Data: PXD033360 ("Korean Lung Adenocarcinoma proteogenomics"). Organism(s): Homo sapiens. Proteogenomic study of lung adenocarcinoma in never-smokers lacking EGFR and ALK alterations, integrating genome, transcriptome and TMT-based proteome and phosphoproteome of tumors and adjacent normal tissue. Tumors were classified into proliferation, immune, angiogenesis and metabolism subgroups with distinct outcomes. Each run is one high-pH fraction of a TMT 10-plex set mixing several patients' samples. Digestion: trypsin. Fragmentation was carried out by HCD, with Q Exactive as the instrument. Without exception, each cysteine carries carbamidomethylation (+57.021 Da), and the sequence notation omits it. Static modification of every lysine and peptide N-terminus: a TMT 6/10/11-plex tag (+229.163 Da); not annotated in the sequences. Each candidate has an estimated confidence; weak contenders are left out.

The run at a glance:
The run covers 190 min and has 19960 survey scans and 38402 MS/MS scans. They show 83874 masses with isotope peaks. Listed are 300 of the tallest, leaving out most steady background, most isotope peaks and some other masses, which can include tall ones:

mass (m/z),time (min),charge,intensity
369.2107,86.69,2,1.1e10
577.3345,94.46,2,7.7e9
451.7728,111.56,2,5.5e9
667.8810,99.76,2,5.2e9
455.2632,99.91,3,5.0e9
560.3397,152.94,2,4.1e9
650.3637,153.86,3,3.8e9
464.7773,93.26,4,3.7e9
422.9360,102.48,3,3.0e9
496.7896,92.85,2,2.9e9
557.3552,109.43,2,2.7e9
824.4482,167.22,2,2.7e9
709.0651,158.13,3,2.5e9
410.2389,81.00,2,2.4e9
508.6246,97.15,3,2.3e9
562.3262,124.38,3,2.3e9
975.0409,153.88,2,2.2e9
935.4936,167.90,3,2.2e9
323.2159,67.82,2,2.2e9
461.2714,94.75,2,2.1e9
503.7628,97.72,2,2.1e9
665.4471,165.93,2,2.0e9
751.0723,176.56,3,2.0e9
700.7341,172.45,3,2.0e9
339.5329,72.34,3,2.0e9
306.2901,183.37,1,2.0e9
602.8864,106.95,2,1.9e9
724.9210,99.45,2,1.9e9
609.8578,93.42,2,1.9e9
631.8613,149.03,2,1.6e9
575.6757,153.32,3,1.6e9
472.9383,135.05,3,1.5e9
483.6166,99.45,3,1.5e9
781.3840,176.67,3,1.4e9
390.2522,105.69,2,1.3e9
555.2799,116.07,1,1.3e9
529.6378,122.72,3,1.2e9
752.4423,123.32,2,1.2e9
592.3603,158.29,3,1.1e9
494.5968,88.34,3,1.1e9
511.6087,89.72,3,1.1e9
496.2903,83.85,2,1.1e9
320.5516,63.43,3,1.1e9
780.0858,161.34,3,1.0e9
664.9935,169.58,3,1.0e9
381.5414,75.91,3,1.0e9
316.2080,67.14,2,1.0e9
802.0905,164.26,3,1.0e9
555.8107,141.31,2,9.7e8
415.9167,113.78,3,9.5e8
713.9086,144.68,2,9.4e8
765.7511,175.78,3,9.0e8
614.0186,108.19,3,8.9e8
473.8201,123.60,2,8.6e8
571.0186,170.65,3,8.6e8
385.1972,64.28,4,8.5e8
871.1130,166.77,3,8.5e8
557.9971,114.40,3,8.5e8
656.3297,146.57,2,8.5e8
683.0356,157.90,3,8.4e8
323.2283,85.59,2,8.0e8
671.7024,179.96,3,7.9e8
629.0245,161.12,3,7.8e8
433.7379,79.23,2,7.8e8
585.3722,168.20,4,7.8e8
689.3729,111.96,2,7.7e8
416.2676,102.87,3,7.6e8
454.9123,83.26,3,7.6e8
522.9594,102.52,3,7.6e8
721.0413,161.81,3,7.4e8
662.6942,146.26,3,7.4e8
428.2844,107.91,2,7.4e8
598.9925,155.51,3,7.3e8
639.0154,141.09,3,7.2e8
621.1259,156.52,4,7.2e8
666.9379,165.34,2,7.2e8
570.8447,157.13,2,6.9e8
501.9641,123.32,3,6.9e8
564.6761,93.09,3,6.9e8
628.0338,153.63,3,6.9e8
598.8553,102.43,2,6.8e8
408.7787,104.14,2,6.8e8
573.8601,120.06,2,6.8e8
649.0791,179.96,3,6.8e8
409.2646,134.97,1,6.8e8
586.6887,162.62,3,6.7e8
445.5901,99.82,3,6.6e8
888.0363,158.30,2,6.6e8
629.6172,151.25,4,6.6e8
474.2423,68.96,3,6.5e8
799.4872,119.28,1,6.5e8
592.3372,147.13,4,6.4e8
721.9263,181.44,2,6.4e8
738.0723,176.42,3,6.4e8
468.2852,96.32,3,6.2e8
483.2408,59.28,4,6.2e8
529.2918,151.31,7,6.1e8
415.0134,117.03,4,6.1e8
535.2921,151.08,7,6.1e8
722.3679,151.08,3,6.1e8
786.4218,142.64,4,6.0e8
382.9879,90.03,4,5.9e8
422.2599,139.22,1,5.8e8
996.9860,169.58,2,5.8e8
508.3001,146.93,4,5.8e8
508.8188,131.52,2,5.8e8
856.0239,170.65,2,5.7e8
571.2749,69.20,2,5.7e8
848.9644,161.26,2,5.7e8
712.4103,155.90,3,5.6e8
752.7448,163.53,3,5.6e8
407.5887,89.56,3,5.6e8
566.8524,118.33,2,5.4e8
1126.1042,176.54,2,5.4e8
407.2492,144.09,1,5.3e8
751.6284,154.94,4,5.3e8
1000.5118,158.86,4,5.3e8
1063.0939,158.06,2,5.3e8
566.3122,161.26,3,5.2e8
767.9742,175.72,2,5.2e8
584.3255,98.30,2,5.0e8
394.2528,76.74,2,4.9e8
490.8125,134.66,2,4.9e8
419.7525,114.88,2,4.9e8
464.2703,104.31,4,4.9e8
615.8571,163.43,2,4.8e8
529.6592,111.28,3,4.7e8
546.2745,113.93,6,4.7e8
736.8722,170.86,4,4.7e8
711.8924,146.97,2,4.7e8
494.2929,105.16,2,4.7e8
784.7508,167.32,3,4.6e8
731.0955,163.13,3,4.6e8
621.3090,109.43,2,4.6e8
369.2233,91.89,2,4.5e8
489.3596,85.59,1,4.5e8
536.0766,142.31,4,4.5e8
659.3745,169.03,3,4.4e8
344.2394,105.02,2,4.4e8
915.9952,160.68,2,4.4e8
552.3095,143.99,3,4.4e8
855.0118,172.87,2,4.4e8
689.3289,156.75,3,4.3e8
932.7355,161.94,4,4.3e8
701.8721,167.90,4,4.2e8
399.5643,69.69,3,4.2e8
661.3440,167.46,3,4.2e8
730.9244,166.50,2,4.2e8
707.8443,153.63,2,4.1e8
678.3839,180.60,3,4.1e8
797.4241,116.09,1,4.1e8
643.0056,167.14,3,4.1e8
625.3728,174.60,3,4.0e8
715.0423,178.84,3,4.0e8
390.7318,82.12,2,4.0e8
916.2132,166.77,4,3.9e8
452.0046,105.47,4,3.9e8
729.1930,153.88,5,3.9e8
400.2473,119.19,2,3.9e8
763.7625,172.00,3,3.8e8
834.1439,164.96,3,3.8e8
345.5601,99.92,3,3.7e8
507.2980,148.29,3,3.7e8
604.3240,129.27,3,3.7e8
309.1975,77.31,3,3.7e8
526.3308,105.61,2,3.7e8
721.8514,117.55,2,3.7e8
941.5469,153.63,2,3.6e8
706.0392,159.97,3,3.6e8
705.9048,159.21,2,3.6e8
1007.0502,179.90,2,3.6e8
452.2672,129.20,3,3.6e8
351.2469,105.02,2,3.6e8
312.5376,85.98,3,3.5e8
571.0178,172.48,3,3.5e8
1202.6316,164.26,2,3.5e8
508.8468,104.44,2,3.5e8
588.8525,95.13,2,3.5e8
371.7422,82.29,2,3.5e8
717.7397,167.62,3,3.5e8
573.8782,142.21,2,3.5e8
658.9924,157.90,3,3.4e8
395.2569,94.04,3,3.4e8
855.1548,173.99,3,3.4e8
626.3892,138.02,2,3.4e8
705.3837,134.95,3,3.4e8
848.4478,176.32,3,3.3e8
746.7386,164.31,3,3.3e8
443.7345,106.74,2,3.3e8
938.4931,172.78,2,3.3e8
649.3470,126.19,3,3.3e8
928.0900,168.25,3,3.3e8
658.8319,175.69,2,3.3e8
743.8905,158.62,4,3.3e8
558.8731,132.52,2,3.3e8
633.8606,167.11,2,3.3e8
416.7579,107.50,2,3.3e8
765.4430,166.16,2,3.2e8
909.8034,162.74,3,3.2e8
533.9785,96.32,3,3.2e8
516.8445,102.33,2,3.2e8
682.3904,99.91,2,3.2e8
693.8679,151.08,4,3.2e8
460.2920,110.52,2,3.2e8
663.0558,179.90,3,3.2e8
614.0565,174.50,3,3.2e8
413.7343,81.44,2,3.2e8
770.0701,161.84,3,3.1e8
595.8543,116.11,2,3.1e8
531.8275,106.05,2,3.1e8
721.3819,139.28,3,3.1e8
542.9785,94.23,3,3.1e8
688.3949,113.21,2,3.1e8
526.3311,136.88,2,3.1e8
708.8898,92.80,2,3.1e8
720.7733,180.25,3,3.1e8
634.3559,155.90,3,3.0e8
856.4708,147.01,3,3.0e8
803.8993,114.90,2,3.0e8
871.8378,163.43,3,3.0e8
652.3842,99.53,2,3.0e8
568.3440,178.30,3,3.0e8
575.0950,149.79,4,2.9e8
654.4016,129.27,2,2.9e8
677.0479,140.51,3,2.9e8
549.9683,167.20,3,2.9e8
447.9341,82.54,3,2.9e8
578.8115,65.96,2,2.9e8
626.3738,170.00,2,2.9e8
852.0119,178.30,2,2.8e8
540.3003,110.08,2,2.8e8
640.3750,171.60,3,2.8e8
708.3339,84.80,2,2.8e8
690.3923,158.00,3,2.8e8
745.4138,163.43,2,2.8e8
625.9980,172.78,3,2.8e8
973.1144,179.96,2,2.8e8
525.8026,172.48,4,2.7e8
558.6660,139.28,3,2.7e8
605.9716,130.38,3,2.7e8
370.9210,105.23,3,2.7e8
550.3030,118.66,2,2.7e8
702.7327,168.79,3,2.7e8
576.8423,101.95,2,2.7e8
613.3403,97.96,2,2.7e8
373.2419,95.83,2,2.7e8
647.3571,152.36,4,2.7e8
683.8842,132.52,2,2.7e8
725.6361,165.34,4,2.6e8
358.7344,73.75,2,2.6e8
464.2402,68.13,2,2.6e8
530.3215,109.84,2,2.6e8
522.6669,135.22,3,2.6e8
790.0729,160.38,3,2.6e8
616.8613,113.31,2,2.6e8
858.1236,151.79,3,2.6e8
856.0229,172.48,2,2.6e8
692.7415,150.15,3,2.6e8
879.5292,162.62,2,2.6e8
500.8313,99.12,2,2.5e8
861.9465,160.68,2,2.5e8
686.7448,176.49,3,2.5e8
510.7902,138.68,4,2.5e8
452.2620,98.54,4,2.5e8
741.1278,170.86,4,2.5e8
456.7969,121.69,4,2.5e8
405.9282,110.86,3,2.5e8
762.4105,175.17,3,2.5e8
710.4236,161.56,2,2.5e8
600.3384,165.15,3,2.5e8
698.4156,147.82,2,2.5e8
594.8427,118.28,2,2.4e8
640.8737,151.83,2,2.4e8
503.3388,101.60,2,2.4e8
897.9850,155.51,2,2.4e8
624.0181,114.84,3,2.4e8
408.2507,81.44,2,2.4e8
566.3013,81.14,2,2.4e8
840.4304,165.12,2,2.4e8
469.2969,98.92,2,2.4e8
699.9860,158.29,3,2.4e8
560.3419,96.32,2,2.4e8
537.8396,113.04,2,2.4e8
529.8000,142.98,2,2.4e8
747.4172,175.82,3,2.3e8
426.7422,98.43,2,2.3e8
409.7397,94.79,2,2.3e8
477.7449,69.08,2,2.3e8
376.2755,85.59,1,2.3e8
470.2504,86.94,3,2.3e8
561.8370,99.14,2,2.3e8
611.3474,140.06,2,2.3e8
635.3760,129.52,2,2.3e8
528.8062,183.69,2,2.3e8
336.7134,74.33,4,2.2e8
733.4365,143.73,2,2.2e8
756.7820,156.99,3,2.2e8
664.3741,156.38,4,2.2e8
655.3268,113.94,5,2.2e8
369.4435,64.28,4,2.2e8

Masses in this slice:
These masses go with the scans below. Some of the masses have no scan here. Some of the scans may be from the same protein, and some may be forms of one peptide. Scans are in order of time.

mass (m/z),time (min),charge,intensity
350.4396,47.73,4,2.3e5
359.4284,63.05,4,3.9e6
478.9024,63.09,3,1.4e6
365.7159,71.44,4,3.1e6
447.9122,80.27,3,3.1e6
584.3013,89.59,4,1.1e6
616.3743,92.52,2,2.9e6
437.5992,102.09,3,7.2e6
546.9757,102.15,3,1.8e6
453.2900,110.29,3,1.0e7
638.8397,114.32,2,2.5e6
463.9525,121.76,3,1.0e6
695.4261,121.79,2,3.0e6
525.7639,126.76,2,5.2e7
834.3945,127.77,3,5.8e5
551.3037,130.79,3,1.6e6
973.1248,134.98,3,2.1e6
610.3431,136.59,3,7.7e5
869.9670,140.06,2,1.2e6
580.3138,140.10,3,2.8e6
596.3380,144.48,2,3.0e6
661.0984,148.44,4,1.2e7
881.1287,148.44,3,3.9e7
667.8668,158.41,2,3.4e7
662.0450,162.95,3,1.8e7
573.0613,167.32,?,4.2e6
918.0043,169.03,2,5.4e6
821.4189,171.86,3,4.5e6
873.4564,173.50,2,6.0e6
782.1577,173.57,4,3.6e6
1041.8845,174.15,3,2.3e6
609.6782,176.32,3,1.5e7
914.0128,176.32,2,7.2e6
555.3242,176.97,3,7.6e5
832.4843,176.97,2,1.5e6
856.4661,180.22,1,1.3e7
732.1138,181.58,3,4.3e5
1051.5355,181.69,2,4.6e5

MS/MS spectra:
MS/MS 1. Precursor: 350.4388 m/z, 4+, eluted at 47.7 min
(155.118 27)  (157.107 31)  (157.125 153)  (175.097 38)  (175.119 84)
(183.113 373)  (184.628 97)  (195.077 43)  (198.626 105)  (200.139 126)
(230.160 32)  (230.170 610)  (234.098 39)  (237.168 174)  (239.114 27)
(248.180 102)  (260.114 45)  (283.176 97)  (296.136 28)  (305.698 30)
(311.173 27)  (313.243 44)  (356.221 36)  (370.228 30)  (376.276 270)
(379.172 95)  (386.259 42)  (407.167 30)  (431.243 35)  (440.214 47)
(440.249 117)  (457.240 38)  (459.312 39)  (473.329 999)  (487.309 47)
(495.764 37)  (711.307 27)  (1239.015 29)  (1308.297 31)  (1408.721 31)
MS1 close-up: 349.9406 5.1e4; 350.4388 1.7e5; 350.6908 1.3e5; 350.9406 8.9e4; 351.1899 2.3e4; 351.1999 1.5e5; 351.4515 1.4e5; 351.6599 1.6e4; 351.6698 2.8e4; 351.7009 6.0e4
Annotation: -
Peptide matches: no confident match

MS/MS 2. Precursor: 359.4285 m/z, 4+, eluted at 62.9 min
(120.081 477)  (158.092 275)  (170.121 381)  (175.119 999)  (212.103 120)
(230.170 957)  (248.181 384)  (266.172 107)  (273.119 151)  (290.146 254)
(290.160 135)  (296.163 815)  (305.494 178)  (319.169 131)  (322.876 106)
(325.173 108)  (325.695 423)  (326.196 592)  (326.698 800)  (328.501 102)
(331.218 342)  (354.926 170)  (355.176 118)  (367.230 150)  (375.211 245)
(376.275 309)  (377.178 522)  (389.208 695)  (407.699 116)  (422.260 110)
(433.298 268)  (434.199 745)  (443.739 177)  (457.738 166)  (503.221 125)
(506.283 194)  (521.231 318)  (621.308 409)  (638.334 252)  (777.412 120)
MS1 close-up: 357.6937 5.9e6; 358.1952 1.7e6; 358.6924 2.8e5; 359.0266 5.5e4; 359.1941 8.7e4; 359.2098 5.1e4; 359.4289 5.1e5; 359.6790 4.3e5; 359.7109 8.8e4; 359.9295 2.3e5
Annotation: y1 = 175.119, y2 = 290.146, y3 = 377.178, y4 = 434.199, y5 = 521.231, y7++ = 407.699, b2 = 506.283, b3 = 621.308, b4 = 777.412, b4++ = 389.208, b5++ = 457.738, b5+++ = 305.494, y1-NH3 = 158.092, y2-NH3 = 273.119, y5-H2O = 503.221, a1 = 331.218, precursor-H2O++++ = 354.926, precursor-NH3++++ = 355.176, immonium F = 120.081, whole tag = 230.170
Peptide matches:
#1 EFDRHSGSDR | 99%
Protein: SERPINE1 mRNA-binding protein 1 (SERBP1, Q8NC51)

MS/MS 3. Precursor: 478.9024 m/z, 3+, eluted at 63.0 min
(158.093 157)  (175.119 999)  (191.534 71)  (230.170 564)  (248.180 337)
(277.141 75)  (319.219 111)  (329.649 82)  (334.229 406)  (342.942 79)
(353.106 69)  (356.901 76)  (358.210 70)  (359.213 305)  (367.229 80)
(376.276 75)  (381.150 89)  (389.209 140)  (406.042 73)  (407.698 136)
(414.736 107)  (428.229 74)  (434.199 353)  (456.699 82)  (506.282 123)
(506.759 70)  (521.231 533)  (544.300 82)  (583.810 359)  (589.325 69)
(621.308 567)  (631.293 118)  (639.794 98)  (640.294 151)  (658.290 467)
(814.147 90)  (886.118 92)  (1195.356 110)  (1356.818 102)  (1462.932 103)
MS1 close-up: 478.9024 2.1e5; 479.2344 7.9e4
Same neutral mass as scan 2, in a different charge state and at about the same time. Recurring here: that scan's b2, b3, b4++, y1, y4, y5 and y7++.
Annotation: y1 = 175.119, y4 = 434.199, y5 = 521.231, y6 = 658.290, y6++ = 329.649, y7++ = 407.698, b1 = 359.213, b2 = 506.282, b3 = 621.308, b4++ = 389.209, y1-NH3 = 158.093, y8-NH3++ = 456.699, whole tag = 230.170
Peptide matches:
#1 EFDRHSGSDR | 99%
Protein: SERPINE1 mRNA-binding protein 1 (SERBP1, Q8NC51)

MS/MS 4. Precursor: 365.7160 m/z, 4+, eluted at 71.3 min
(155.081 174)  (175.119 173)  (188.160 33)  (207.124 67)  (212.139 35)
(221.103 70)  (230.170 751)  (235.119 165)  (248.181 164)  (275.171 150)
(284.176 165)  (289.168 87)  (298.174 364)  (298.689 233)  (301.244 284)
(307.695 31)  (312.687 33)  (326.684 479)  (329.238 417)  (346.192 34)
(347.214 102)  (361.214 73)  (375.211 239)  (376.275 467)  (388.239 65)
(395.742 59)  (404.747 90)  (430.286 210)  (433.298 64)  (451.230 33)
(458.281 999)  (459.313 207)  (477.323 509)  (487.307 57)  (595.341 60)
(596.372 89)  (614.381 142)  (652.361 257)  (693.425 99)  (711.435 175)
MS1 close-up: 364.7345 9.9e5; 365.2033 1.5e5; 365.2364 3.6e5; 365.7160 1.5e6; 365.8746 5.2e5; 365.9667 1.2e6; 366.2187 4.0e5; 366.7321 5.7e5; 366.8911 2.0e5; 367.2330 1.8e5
Annotation: y1 = 376.275, y2 = 477.323, y3 = 614.381, y3++ = 307.695, y4 = 711.435, y5++ = 404.747, b1 = 329.238, b2 = 458.281, b3 = 595.341, b3++ = 298.174, b4 = 652.361, b4++ = 326.684, b5++ = 375.211, y2-H2O = 459.313, y3-H2O = 596.372, y3-H2O++ = 298.689, y4-H2O = 693.425, y4-H2O++ = 347.214, y5-H2O++ = 395.742, b3-H2O++ = 289.168, a1 = 301.244, a2 = 430.286, precursor-H2O++++ = 361.214, internal GP = 155.081, internal PH-CO = 207.124, internal PH = 235.119, whole tag = 230.170
Peptide matches:
#1 VEHGPPHTK | 99%
Protein: Solute carrier family 12 member 7 (SLC12A7, Q9Y666)

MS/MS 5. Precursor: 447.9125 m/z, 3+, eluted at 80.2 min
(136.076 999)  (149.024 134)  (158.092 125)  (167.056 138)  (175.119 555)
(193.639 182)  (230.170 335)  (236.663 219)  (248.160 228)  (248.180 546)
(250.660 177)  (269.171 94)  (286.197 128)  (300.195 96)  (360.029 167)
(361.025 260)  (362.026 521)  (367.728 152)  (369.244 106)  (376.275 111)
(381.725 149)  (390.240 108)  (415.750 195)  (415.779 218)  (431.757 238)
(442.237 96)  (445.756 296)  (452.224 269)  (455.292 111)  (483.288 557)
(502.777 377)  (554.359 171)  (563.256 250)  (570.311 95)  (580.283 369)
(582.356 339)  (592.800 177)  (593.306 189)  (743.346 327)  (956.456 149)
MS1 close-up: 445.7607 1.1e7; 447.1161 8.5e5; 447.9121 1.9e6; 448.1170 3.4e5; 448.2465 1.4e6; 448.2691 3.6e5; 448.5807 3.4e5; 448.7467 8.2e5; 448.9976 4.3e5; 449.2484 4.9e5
Annotation: y1 = 175.119, y3 = 452.224, y4 = 580.283, y5 = 743.346, y7 = 956.456, b1++ = 193.639, b2++ = 250.660, b3++ = 300.195, b4++ = 381.725, b5++ = 445.756, b6++ = 502.777, y1-NH3 = 158.092, y4-NH3 = 563.256, b2-NH3 = 483.288, b3-NH3 = 582.356, precursor-NH3+++ = 442.237, immonium Y = 136.076, whole tag = 230.170
Peptide matches:
#1 RNVYQNYR | 99%
Protein: Exocyst complex component 8 (EXOC8, Q8IYI6)

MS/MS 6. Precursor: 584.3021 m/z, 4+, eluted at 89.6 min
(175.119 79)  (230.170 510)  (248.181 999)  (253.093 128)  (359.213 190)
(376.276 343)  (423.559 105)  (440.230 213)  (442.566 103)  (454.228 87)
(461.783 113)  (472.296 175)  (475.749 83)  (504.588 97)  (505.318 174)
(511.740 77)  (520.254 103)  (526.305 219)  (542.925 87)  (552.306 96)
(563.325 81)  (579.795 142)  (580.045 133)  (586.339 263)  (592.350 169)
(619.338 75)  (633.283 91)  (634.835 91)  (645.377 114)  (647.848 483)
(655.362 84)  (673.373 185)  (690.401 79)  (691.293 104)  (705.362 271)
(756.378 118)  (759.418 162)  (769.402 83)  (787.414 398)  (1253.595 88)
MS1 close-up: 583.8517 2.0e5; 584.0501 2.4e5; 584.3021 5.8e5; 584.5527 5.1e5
Annotation: -
Peptide matches: unknown

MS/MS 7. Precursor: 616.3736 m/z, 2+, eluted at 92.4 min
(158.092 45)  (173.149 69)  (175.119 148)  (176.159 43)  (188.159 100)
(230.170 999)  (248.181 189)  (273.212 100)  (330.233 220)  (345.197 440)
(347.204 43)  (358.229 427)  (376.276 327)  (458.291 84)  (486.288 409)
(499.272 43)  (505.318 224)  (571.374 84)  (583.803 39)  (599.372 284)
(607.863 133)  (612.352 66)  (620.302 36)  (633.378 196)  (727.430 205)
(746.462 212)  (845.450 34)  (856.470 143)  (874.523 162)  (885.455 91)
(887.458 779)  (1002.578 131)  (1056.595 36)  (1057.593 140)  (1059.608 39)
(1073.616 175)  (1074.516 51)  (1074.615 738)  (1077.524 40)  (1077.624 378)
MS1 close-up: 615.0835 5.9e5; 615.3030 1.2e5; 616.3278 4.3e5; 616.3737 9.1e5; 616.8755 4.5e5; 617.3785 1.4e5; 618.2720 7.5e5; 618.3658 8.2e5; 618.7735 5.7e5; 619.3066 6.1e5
Annotation: y1 = 376.276, y4 = 633.378, y5 = 746.462, y6 = 874.523, b1 = 358.229, b2 = 486.288, b3 = 599.372, b6 = 856.470, a1 = 330.233, a2 = 458.291, a3 = 571.374, precursor-NH3++ = 607.863, whole tag = 230.170
Peptide matches:
#1 QQIAEGK | 15%
#2 QQIAGEK | 15%
These differ by one swap of neighbours.
Protein: Myomegalin (PDE4DIP, Q5VU43), if the peptide is right
Apparently also in the isolation window: DPGISGEATR/2 at m/z 616.33, with y1 = 175.119, y3 = 347.204, b3 = 499.272, b4 = 612.352, y6 = 620.302, b7 = 885.455, y9 = 887.458

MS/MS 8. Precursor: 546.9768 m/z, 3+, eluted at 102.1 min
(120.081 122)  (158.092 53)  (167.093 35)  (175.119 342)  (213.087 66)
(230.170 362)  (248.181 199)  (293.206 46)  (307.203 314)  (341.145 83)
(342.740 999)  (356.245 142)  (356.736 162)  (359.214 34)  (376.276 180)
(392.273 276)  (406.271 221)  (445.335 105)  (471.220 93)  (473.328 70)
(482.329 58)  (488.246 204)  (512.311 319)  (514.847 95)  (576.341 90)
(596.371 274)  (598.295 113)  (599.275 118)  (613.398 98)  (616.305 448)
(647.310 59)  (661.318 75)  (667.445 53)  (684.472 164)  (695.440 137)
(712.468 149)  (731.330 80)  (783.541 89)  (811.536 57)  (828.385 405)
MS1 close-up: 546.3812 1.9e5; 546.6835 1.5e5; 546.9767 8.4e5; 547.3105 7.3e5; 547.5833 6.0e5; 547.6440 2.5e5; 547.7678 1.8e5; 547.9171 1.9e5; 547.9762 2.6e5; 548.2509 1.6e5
Annotation: y1 = 175.119, y4 = 488.246, y5 = 616.305, y6 = 731.330, y7 = 828.385, b3 = 613.398, b3++ = 307.203, b4 = 712.468, b4++ = 356.736, b5 = 811.536, b5++ = 406.271, b7++ = 512.311, b8++ = 576.341, y1-NH3 = 158.092, y4-NH3 = 471.220, y5-H2O = 598.295, y5-NH3 = 599.275, b2-NH3 = 482.329, b3-NH3 = 596.371, b4-NH3 = 695.440, a4 = 684.472, a5 = 783.541, internal PD = 213.087, internal PDQ = 341.145, whole tag = 230.170
Peptide matches:
#1 RINVVPDQPSER | 99%
Protein: UPF0415 protein C7orf25 (C7orf25, Q9BPX7)

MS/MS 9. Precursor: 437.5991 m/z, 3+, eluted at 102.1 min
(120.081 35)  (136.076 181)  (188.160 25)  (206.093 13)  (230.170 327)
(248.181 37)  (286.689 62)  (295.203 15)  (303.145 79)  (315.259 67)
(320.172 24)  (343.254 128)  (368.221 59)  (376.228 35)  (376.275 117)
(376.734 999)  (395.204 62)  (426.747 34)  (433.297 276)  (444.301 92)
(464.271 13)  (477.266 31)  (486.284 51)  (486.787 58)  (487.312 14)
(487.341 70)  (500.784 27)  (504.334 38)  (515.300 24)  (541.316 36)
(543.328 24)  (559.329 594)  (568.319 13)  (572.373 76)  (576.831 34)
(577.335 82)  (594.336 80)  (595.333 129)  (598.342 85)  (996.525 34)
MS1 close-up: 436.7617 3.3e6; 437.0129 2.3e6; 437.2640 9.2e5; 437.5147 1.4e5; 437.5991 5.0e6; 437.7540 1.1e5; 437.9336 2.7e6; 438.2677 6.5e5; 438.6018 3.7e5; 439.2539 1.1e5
Annotation: y1 = 376.275, y2 = 433.297, y3++ = 295.203, y4++ = 376.734, b1 = 343.254, b2 = 444.301, b3 = 559.329, y3-NH3 = 572.373, y3-NH3++ = 286.689, y4-NH3++ = 368.221, b3-H2O = 541.316, a1 = 315.259, internal YR = 320.172, immonium Y = 136.076, whole tag = 230.170
Peptide matches:
#1 LTDYRGK | 99%
Protein: Peroxiredoxin-4 (PRDX4, Q13162)

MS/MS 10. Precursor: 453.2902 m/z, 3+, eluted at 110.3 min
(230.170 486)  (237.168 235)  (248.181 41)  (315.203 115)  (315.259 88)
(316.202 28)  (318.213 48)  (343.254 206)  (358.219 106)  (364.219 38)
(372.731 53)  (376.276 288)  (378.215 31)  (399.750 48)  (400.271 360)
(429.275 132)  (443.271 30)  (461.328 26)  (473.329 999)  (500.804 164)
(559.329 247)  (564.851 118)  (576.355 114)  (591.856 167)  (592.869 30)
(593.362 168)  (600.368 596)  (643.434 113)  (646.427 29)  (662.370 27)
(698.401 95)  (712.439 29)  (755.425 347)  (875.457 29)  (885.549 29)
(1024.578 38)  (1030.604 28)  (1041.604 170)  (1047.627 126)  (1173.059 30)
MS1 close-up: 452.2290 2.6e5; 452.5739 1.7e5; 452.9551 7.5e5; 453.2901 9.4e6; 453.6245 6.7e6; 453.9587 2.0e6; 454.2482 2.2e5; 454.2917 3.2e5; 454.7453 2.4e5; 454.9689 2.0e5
Annotation: y1 = 376.276, y2 = 473.329, y2++ = 237.168, y4 = 643.434, y5++ = 400.271, b1 = 343.254, b3 = 559.329, b4++ = 358.219, b6++ = 443.271, b4-NH3 = 698.401, b5-NH3 = 755.425, b5-NH3++ = 378.215, a1 = 315.259, whole tag = 230.170
Peptide matches:
#1 LTDRGLPK | 99%
Protein: Prolargin (PRELP, P51888)

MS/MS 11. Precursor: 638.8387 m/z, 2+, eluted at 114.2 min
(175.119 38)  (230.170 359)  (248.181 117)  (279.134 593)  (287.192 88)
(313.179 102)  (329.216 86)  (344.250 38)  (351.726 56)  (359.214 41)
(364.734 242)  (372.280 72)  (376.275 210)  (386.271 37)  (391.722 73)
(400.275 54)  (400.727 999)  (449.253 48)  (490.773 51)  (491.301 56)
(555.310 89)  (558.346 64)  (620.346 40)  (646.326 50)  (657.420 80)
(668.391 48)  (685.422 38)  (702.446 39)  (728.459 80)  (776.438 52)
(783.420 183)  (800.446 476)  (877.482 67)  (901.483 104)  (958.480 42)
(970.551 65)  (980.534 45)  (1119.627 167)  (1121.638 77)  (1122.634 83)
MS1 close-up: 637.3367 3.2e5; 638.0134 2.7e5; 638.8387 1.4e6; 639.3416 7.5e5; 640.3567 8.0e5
Annotation: y2 = 279.134, b1 = 386.271, b4 = 685.422, b5 = 800.446, b5++ = 400.727, b6++ = 449.253, b3-NH3 = 555.310, b4-NH3 = 668.391, b5-NH3 = 783.420, b5-H2O++ = 391.722, b7-H2O = 980.534, b7-H2O++ = 490.773, a4 = 657.420, whole tag = 230.170
Peptide matches:
#1 REGIDPTPY | 99%
Protein: Asparagine--tRNA ligase, cytoplasmic (NARS1, O43776)

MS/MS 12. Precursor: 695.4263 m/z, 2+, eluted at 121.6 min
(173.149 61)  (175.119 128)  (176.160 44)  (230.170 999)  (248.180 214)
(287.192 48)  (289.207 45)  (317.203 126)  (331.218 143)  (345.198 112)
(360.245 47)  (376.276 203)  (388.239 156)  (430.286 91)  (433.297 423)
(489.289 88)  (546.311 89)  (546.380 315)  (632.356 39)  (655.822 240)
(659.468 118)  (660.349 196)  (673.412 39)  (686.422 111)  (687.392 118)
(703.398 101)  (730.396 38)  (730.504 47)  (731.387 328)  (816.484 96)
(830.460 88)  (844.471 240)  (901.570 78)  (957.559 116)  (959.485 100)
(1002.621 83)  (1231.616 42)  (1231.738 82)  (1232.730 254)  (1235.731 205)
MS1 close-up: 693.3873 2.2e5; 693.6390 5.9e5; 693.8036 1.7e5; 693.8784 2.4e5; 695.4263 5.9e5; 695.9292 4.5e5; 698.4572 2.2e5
Annotation: y1 = 376.276, y2 = 433.297, y3 = 546.380, y4 = 659.468, y5 = 730.504, y7 = 901.570, y8 = 1002.621, b1 = 317.203, b2 = 388.239, b3 = 489.289, b4 = 546.311, b5 = 660.349, b6 = 731.387, b7 = 844.471, b8 = 957.559, a1 = 289.207, a2 = 360.245, a5 = 632.356, a6 = 703.398, a7 = 816.484, precursor-H2O++ = 686.422, whole tag = 230.170
Peptide matches:
#1 SATGNAILGK | 99%
Protein: GTPase IMAP family member 8 (GIMAP8, Q8ND71)

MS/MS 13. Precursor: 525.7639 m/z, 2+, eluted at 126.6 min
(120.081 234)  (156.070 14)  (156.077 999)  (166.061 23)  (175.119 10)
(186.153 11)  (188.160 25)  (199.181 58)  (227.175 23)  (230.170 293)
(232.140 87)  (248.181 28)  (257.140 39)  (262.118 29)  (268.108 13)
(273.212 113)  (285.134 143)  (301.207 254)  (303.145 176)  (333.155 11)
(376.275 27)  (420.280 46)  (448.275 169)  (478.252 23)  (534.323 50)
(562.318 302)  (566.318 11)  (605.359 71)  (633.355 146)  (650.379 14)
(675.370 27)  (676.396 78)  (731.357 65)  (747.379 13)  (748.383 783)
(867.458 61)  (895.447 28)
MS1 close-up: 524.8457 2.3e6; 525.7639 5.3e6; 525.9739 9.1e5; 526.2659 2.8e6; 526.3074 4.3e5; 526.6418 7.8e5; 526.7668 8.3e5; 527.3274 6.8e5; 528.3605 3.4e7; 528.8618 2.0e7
Annotation: y1 = 156.077, y2 = 303.145, b1 = 301.207, b2 = 448.275, b3 = 562.318, b4 = 633.355, b5 = 748.383, b6 = 895.447, y2-H2O = 285.134, b5-NH3 = 731.357, a1 = 273.212, a2 = 420.280, a3 = 534.323, a4 = 605.359, a6 = 867.458, internal FN = 262.118, internal FNA = 333.155, immonium F = 120.081, whole tag = 230.170
Peptide matches:
#1 AFNADFH | 99%
Protein: Isovaleryl-CoA dehydrogenase, mitochondrial (IVD, P26440)

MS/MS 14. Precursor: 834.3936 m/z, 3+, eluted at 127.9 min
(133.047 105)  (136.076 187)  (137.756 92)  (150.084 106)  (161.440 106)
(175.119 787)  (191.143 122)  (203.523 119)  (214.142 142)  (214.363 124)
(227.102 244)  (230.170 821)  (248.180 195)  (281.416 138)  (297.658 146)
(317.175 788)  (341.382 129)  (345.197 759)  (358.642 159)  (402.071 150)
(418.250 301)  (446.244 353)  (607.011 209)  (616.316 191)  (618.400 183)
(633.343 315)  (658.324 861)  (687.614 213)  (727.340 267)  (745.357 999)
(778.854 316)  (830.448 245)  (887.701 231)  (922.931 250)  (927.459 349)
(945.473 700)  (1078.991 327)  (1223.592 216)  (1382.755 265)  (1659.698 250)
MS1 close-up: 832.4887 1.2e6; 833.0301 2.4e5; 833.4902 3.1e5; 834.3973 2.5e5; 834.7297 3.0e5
Annotation: y1 = 175.119, y3 = 418.250, y5 = 633.343, y5++ = 317.175, y13++ = 778.854, y19++ = 1078.991, b1 = 345.197, b2 = 446.244, b4 = 658.324, b5 = 745.357, b7 = 945.473, y5-NH3 = 616.316, b5-H2O = 727.340, b7-H2O = 927.459, internal PE = 227.102, immonium Y = 136.076, whole tag = 230.170
Peptide matches:
#1 DTPDSLSPETYGNFDSQSRR | 90%
Protein: Protein Hook homolog 2 (HOOK2, Q96ED9)

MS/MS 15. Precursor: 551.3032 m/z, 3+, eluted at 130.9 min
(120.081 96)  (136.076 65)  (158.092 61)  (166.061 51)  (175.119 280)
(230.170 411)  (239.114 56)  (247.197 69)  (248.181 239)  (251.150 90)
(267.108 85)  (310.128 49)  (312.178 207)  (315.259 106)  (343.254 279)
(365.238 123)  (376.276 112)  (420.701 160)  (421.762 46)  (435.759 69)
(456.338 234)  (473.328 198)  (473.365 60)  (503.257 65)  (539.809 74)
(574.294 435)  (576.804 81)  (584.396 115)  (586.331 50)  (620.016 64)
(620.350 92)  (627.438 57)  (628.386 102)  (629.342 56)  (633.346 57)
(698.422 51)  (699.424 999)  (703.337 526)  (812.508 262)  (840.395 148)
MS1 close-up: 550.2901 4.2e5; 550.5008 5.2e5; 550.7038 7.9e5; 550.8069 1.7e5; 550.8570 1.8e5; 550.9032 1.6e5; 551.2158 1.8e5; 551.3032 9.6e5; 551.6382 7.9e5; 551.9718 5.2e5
Annotation: y1 = 175.119, y4 = 503.257, y5 = 574.294, y6 = 703.337, y7 = 840.395, y7++ = 420.701, b1 = 343.254, b2 = 456.338, b3 = 584.396, b4 = 699.424, b5 = 812.508, b7++ = 539.809, y1-NH3 = 158.092, a1 = 315.259, internal HE-CO = 239.114, internal LH = 251.150, internal HE = 267.108, whole tag = 230.170
Peptide matches:
#1 LLQDLHEAQAER | 99%
Protein: Bromodomain-containing protein 9 (BRD9, Q9H8M2)

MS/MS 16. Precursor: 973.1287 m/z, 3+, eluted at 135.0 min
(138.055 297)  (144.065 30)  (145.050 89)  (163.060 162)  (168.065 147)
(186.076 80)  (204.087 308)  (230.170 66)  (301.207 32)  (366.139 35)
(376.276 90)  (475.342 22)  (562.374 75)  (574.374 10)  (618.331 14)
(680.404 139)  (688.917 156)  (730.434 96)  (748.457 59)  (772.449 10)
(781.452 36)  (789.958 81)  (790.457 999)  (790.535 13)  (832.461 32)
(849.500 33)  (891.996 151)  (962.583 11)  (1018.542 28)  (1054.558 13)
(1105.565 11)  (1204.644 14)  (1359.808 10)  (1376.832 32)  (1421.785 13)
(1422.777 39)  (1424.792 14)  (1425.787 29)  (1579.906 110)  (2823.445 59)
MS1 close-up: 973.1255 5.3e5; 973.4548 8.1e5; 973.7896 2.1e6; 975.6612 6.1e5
Annotation: y1 = 376.276, y2 = 475.342, y3 = 562.374, y4 = 748.457, y5 = 849.500, y6 = 962.583, b1 = 301.207, oxonium HexNAc fragment = 138.055, oxonium HexNAc fragment = 144.065, oxonium HexNAc-2H2O = 168.065, oxonium HexNAc-H2O = 186.076, oxonium HexNAc = 204.087, oxonium HexHexNAc = 366.139, Y0++ = 688.917, Y1++ = 790.457, Y2++ = 891.996, Y0 = 1376.832, Y1 = 1579.906, whole tag = 230.170
Peptide matches:
#1 AN(HexNAc2Hex7)LTWSVK | 90%
Protein: Lysosomal alpha-mannosidase (MAN2B1, O00754)

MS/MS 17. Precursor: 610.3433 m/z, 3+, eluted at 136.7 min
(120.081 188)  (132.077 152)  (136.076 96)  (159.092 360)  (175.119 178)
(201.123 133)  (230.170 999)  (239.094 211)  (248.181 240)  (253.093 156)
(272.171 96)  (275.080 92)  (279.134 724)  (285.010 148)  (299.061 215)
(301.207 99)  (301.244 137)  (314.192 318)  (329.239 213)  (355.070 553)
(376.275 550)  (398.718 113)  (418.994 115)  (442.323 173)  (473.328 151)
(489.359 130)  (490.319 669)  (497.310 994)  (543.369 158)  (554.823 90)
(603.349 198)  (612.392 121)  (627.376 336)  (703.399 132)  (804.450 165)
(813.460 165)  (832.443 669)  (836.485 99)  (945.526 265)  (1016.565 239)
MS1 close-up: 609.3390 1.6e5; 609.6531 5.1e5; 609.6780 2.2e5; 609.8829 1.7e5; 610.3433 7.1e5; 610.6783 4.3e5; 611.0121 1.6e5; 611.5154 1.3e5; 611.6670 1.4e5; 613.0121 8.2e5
Annotation: y1 = 376.275, y2 = 490.319, y3 = 627.376, y3++ = 314.192, y4 = 813.460, b1 = 329.239, b2 = 442.323, b3 = 543.369, b4 = 703.399, b5 = 832.443, b6 = 945.526, b7 = 1016.565, y4-NH3++ = 398.718, a1 = 301.244, a5 = 804.450, immonium W = 159.092, whole tag = 230.170
Peptide matches:
#1 VITCEIAWHNK | 99%
Protein: Chromatin assembly factor 1 subunit B (CHAF1B, Q13112)

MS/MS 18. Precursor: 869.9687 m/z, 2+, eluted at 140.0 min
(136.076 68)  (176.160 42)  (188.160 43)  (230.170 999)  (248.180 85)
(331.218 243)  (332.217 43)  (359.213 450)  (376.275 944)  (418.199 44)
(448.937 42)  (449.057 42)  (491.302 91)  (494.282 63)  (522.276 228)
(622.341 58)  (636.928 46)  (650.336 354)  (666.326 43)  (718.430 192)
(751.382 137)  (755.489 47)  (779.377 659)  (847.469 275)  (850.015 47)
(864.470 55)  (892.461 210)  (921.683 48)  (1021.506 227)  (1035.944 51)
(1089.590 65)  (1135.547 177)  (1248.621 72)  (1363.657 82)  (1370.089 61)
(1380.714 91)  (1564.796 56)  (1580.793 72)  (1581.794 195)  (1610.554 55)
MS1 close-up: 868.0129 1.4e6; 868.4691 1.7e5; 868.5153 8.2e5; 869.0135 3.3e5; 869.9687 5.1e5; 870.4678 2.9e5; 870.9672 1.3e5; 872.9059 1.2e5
Annotation: y1 = 376.275, y2 = 491.302, y4 = 718.430, y5 = 847.469, y7 = 1089.590, y9 = 1380.714, b1 = 359.213, b2 = 522.276, b3 = 650.336, b4 = 779.377, b5 = 892.461, b6 = 1021.506, b7 = 1135.547, b8 = 1248.621, b9 = 1363.657, a1 = 331.218, a2 = 494.282, a3 = 622.341, a4 = 751.382, a5 = 864.470, immonium Y = 136.076, whole tag = 230.170
Peptide matches:
#1 EYQEIENLDK | 99%
Protein: ASNSD1 upstream open reading frame protein (ASDURF, L0R819)

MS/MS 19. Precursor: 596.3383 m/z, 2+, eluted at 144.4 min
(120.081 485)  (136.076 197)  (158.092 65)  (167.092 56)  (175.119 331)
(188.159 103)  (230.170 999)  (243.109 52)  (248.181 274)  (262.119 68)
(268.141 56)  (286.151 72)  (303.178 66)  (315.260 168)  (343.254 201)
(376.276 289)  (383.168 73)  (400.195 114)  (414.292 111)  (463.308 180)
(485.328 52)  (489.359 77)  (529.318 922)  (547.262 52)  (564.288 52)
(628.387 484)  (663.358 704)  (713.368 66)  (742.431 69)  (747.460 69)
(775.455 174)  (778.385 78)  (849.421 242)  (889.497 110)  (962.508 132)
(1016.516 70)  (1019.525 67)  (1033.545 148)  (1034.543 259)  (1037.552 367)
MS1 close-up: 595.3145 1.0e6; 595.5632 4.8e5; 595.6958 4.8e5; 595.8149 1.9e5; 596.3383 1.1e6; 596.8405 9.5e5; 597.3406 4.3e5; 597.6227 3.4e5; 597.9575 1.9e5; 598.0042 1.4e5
Annotation: y1 = 175.119, y2 = 303.178, y4 = 564.288, y5 = 663.358, y6 = 778.385, y7 = 849.421, b1 = 343.254, b2 = 414.292, b3 = 529.318, b4 = 628.387, b5 = 775.455, b6 = 889.497, y1-NH3 = 158.092, y2-NH3 = 286.151, y3-NH3 = 400.195, y4-NH3 = 547.262, a1 = 315.260, a5 = 747.460, internal NQ = 243.109, internal FN = 262.119, immonium F = 120.081, whole tag = 230.170
Peptide matches:
#1 LADVFNQR | 99%
Protein: Polyribonucleotide 5'-hydroxyl-kinase Clp1 (CLP1, Q92989)

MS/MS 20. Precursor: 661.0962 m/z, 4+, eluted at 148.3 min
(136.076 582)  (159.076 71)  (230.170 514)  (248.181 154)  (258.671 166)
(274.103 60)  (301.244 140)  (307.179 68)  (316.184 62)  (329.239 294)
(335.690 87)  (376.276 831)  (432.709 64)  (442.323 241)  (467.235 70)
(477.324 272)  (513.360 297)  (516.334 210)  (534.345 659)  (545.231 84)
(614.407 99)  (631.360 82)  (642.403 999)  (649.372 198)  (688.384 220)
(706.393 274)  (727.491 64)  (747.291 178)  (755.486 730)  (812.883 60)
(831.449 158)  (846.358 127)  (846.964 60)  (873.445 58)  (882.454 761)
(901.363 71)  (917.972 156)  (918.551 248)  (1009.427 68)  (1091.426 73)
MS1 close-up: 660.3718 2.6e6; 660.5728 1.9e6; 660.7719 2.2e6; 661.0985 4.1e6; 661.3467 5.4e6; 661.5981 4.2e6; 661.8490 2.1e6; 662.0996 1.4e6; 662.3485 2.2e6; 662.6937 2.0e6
Annotation: y1 = 376.276, y2 = 477.324, y3 = 534.345, y4 = 649.372, y5 = 706.393, y14++ = 812.883, b1 = 329.239, b2 = 442.323, b3 = 513.360, b4 = 642.403, b5 = 755.486, b6 = 918.551, b14++ = 882.454, b15++ = 917.972, y3-H2O = 516.334, y3-H2O++ = 258.671, y4-H2O = 631.360, y4-H2O++ = 316.184, b14-H2O++ = 873.445, a1 = 301.244, a4 = 614.407, a5 = 727.491, internal TG = 159.076, internal EGS = 274.103, immonium Y = 136.076, whole tag = 230.170
Peptide matches:
#1 VLAELYVSDREGSDATGDGTK | 99%
Protein: Asparagine--tRNA ligase, cytoplasmic (NARS1, O43776)

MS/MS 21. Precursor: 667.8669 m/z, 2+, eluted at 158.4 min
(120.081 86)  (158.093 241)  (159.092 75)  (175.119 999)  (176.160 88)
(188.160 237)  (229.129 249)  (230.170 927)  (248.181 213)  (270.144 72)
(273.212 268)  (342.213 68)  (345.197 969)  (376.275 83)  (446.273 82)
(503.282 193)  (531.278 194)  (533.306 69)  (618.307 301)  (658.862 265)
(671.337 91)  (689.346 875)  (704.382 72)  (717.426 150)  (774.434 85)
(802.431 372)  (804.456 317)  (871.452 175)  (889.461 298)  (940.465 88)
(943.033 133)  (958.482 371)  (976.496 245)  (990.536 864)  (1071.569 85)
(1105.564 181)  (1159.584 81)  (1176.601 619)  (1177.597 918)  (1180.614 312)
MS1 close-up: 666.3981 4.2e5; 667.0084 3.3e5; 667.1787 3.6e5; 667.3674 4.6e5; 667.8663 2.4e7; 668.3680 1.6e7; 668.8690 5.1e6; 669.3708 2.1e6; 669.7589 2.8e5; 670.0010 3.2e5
Annotation: y1 = 175.119, y4 = 446.273, y5 = 533.306, y7 = 717.426, y8 = 804.456, y9 = 990.536, b1 = 345.197, b2 = 531.278, b3 = 618.307, b4 = 689.346, b5 = 802.431, b6 = 889.461, b7 = 976.496, y1-NH3 = 158.093, y2-NH3 = 229.129, y3-NH3 = 342.213, b4-H2O = 671.337, b6-H2O = 871.452, b7-H2O = 958.482, b8-H2O = 1071.569, a2 = 503.282, a5 = 774.434, precursor-H2O++ = 658.862, immonium W = 159.092, whole tag = 230.170
Peptide matches:
#1 DWSALSSLAR | 99%
Protein: Ladinin-1 (LAD1, O00515)

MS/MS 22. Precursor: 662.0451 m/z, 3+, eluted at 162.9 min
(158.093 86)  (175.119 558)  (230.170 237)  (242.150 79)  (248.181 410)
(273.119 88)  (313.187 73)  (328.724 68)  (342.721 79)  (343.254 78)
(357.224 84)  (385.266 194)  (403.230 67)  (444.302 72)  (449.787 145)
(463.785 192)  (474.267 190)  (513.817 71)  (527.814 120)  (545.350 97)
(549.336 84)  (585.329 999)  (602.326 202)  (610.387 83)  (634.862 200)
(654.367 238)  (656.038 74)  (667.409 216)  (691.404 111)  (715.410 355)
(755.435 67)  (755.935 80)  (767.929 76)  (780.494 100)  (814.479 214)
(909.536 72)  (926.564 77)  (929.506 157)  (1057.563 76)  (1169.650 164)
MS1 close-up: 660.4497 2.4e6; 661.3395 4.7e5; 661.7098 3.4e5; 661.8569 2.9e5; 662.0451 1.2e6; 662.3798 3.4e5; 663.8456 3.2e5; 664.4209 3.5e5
Annotation: y1 = 175.119, y3 = 403.230, y4 = 474.267, y5 = 602.326, y6 = 715.410, y7 = 814.479, y8 = 929.506, y9 = 1057.563, b4++ = 342.721, b6 = 926.564, b6++ = 463.785, b7++ = 527.814, b8 = 1169.650, b8++ = 585.329, b9++ = 634.862, b10++ = 691.404, b11++ = 755.435, y1-NH3 = 158.093, y2-NH3 = 273.119, b3-NH3 = 610.387, b4-NH3 = 667.409, b5-NH3 = 780.494, b6-NH3 = 909.536, precursor-NH3+++ = 656.038, internal LQ = 242.150, internal LQA = 313.187, whole tag = 230.170, b11++ isotope = 755.935
Peptide matches:
#1 RLQGLEQDVLQAIDR at M+1 | 99%
Protein: NCK-interacting protein with SH3 domain (NCKIPSD, Q9NZQ3)

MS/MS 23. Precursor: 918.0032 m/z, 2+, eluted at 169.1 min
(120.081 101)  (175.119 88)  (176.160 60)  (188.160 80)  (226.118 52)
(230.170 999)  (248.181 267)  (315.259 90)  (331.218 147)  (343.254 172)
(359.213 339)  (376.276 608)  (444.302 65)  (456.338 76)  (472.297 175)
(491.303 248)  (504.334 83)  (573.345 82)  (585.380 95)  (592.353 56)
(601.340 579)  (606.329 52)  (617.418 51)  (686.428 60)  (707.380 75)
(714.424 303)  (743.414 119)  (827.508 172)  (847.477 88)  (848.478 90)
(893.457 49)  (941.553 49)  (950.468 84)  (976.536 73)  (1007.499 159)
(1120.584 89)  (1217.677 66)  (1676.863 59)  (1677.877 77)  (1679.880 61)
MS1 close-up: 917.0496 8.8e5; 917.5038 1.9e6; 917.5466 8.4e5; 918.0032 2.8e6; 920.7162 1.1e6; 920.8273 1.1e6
Annotation: y1 = 376.276, y2 = 491.303, y3 = 606.329, y4 = 707.380, y5 = 893.457, y7 = 1007.499, y8 = 1120.584, b1 = 359.213, b2 = 472.297, b3 = 601.340, b4 = 714.424, b5 = 827.508, b7 = 941.553, a1 = 331.218, a2 = 444.302, a3 = 573.345, a4 = 686.428, whole tag = 230.170
Peptide matches:
#1 ELELLGGWTDDK at M+1 | 99%
Protein: SH3 domain-binding protein 4 (SH3BP4, Q9P0V3)

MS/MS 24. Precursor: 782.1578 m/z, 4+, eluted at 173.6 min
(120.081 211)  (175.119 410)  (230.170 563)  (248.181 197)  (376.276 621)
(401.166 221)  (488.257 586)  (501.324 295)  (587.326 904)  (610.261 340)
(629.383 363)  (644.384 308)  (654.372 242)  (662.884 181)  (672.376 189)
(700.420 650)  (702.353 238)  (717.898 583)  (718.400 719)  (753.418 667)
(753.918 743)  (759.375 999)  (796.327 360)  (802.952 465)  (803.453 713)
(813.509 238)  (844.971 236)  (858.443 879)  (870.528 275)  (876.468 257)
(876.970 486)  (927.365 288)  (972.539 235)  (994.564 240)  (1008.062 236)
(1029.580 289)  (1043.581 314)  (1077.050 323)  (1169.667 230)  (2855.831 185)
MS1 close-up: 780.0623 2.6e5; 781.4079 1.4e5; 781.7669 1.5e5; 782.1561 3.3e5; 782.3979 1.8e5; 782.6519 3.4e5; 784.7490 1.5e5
Annotation: y1 = 175.119, y5 = 488.257, y6 = 587.326, y7 = 702.353, y8 = 759.375, y9 = 858.443, b3 = 501.324, b4 = 629.383, b5 = 700.420, b6 = 813.509, b7 = 870.528, b10 = 1169.667, b12++ = 717.898, b13++ = 753.418, b14++ = 802.952, b15++ = 876.468, internal IGDD = 401.166, whole tag = 230.170, b12++ isotope = 718.400, b13++ isotope = 753.918, b14++ isotope = 803.453, b15++ isotope = 876.970
Peptide matches:
#1 SALQAIGVEAHQAVM(ox)IGDDIVGDVGGAQR at M+3 | 98%
Protein: Phospholysine phosphohistidine inorganic pyrophosphate phosphatase (LHPP, Q9H008)

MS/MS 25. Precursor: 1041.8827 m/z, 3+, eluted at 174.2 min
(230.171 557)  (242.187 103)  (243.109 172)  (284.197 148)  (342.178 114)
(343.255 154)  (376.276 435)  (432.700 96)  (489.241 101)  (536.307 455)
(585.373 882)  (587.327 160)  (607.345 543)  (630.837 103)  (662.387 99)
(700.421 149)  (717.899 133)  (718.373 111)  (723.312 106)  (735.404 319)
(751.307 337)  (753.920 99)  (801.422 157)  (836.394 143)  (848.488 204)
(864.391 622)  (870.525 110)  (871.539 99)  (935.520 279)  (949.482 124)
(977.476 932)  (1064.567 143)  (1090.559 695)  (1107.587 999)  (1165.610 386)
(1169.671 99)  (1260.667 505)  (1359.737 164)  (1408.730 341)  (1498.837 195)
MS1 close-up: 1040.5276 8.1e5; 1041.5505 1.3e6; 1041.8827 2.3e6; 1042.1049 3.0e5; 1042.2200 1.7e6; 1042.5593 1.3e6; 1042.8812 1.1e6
Annotation: y6 = 587.327, y19++ = 977.476, b5 = 700.421, b7 = 870.525, b10 = 1169.671, b12++ = 717.899, whole tag = 230.171
Peptide matches:
#1 SALQAIGVEAHQAVM(ox)IGDDIVGDVGGAQR at M+1 | 30%
Protein: Phospholysine phosphohistidine inorganic pyrophosphate phosphatase (LHPP, Q9H008), if the peptide is right

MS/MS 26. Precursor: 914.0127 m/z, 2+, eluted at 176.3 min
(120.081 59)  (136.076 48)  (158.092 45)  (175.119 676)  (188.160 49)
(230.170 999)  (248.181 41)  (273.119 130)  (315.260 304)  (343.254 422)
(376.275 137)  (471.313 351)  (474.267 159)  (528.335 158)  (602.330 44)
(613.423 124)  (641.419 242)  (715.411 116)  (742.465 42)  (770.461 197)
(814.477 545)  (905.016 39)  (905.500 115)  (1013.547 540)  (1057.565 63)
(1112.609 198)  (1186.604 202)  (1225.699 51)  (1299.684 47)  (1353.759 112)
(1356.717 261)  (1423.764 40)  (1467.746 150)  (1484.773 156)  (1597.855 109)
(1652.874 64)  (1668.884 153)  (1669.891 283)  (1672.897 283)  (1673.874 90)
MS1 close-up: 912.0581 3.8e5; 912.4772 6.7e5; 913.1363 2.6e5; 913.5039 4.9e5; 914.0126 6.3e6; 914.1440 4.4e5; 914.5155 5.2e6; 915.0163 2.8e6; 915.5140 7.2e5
Annotation: y1 = 175.119, y4 = 474.267, y5 = 602.330, y6 = 715.411, y7 = 814.477, y9 = 1057.565, y10 = 1186.604, y11 = 1299.684, y12 = 1356.717, y13 = 1484.773, b1 = 343.254, b2 = 471.313, b3 = 528.335, b4 = 641.419, b5 = 770.461, b7 = 1013.547, b8 = 1112.609, b9 = 1225.699, b10 = 1353.759, y1-NH3 = 158.092, y2-NH3 = 273.119, y13-NH3 = 1467.746, a1 = 315.260, a4 = 613.423, a5 = 742.465, precursor-H2O++ = 905.016, precursor-NH3++ = 905.500, whole tag = 230.170
Peptide matches:
#1 LQGLEQDVLQAIDR | 99%
Protein: NCK-interacting protein with SH3 domain (NCKIPSD, Q9NZQ3)

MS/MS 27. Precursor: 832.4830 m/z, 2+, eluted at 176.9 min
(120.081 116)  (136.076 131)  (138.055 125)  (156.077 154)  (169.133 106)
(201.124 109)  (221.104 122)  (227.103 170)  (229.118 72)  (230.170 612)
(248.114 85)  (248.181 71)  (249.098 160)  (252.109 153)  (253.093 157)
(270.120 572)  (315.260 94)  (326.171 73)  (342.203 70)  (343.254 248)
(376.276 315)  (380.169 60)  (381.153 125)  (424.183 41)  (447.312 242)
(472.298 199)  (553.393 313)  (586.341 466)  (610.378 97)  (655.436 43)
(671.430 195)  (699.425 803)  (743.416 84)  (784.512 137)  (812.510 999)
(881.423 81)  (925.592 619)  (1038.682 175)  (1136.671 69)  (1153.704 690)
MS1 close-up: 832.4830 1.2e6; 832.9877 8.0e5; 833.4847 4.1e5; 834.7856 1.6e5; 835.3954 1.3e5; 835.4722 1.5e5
Annotation: y2 = 270.120, b1 = 343.254, b2 = 472.298, b3 = 586.341, b4 = 699.425, b5 = 812.510, b6 = 925.592, b7 = 1038.682, b8 = 1153.704, y2-H2O = 252.109, y2-NH3 = 253.093, y3-H2O = 380.169, y3-NH3 = 381.153, b8-NH3 = 1136.671, a1 = 315.260, a4 = 671.430, a5 = 784.512, internal LD-CO = 201.124, internal LD = 229.118, internal LLD = 342.203, whole tag = 230.170
Peptide matches:
#1 LENLLLLDLQHN | 99%
Protein: Prolargin (PRELP, P51888)

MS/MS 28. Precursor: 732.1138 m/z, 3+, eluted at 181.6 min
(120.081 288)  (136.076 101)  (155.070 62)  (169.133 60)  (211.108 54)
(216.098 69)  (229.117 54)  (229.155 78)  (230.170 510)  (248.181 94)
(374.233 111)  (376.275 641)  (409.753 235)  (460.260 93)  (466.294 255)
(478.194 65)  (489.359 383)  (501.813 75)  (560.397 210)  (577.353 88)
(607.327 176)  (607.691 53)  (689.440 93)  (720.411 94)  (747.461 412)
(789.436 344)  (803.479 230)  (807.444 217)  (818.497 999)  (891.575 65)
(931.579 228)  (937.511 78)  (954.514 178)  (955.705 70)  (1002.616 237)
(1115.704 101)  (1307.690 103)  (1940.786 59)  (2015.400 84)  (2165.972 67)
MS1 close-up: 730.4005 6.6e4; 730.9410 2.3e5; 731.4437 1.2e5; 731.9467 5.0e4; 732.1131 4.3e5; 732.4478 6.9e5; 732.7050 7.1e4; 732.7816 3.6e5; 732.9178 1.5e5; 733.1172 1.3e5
Annotation: y1 = 376.275, y2 = 489.359, y3 = 560.397, y4 = 689.440, y5 = 803.479, b3 = 577.353, b5 = 747.461, b6 = 818.497, b7 = 931.579, b8 = 1002.616, b9 = 1115.704, internal YNEA = 478.194, immonium F = 120.081, immonium Y = 136.076, whole tag = 230.170
Peptide matches:
#1 VTFLGALALIYNEALK | 99%
Protein: Protein S100-A6 (S100A6, P06703)

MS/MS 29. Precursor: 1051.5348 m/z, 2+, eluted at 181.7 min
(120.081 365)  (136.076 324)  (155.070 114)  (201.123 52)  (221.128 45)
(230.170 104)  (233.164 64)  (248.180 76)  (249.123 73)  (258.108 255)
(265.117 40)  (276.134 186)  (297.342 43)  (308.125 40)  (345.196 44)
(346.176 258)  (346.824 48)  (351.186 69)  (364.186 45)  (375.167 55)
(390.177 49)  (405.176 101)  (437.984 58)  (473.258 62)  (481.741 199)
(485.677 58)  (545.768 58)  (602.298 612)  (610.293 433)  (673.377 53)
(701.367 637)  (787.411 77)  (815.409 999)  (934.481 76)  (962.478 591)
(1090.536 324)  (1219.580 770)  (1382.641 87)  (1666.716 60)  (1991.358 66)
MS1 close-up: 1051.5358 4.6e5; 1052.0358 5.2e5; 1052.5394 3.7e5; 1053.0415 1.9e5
Annotation: b1 = 345.196, b2 = 473.258, b3 = 602.298, b4 = 701.367, b5 = 815.409, b6 = 962.478, b7 = 1090.536, b8 = 1219.580, b9 = 1382.641, a4 = 673.377, a5 = 787.411, a6 = 934.481, internal VT = 201.123, internal TF-CO = 221.128, internal TF = 249.123, internal QE = 258.108, internal FQ = 276.134, internal YVT-H2O = 346.176, internal YVT = 364.186, internal NFQ = 390.177, internal FQE = 405.176, immonium F = 120.081, immonium Y = 136.076, whole tag = 230.170
Peptide matches:
#1 DQEVNFQEYVTFLGAL | 99%
Protein: Protein S100-A6 (S100A6, P06703)

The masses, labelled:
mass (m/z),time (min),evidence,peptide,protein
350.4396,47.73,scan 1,not assigned,-
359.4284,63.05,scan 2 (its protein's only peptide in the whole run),EFDRHSGSDR,SERBP1 (rests on one peptide)
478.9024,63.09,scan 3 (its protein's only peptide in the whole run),EFDRHSGSDR,SERBP1 (rests on one peptide)
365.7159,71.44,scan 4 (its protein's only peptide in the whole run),VEHGPPHTK,SLC12A7 (rests on one peptide)
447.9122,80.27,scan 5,RNVYQNYR,EXOC8
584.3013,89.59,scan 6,not assigned,-
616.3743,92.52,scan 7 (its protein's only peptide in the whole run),QQIAEGK (only a guess),"PDE4DIP, if the peptide is right (rests on one peptide)"
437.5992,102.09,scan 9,LTDYRGK,PRDX4
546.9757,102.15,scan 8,RINVVPDQPSER,C7orf25
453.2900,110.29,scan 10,LTDRGLPK,PRELP
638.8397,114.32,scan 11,REGIDPTPY,NARS1
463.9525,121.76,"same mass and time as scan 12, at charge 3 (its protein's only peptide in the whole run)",SATGNAILGK,GIMAP8 (rests on one peptide)
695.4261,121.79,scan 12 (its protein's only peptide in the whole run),SATGNAILGK,GIMAP8 (rests on one peptide)
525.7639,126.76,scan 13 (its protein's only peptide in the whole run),AFNADFH,IVD (rests on one peptide)
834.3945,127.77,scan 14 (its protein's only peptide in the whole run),DTPDSLSPETYGNFDSQSRR,HOOK2 (rests on one peptide)
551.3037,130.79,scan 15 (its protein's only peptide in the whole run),LLQDLHEAQAER,BRD9 (rests on one peptide)
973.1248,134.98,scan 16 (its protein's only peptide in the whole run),AN(HexNAc2Hex7)LTWSVK,MAN2B1 (rests on one peptide)
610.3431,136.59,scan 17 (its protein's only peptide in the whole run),VITCEIAWHNK,CHAF1B (rests on one peptide)
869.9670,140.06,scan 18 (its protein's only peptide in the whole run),EYQEIENLDK,ASDURF (rests on one peptide)
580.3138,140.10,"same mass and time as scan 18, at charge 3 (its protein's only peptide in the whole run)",EYQEIENLDK,ASDURF (rests on one peptide)
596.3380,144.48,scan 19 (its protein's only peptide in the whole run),LADVFNQR,CLP1 (rests on one peptide)
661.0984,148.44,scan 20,VLAELYVSDREGSDATGDGTK,NARS1
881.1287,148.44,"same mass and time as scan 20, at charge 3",VLAELYVSDREGSDATGDGTK,NARS1
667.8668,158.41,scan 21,DWSALSSLAR,LAD1
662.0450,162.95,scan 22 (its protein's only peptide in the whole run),RLQGLEQDVLQAIDR at M+1,NCKIPSD (rests on one peptide)
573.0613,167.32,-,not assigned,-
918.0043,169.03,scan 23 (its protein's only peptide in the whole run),ELELLGGWTDDK at M+1,SH3BP4 (rests on one peptide)
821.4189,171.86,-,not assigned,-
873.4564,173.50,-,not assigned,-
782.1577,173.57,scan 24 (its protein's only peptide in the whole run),SALQAIGVEAHQAVM(ox)IGDDIVGDVGGAQR at M+3,LHPP (rests on one peptide)
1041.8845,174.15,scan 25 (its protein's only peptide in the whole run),SALQAIGVEAHQAVM(ox)IGDDIVGDVGGAQR at M+1 (only a guess),"LHPP, if the peptide is right (rests on one peptide)"
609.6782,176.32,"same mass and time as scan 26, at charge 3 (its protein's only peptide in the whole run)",LQGLEQDVLQAIDR,NCKIPSD (rests on one peptide)
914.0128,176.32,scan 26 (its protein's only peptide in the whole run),LQGLEQDVLQAIDR,NCKIPSD (rests on one peptide)
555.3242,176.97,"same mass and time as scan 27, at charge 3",LENLLLLDLQHN,PRELP
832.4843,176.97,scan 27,LENLLLLDLQHN,PRELP
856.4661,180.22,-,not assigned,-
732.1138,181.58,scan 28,VTFLGALALIYNEALK,S100A6
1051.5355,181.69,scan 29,DQEVNFQEYVTFLGAL,S100A6

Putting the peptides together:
- Scans 10 and 27: 2 peptides of Prolargin (PRELP, P51888). These scans cover residues 194-205 and 278-285 of its 382 residues.
- Scans 11 and 20: 2 peptides of Asparagine--tRNA ligase, cytoplasmic (NARS1, O43776). These scans cover residues 2-22 and 491-499 of its 548 residues.
- Scans 22 and 26: 2 peptides of NCK-interacting protein with SH3 domain (NCKIPSD, Q9NZQ3). These scans cover residues 55-69 of its 722 residues.
- Scans 28 and 29: 2 peptides of Protein S100-A6 (S100A6, P06703). These scans cover residues 65-89 of its 90 residues.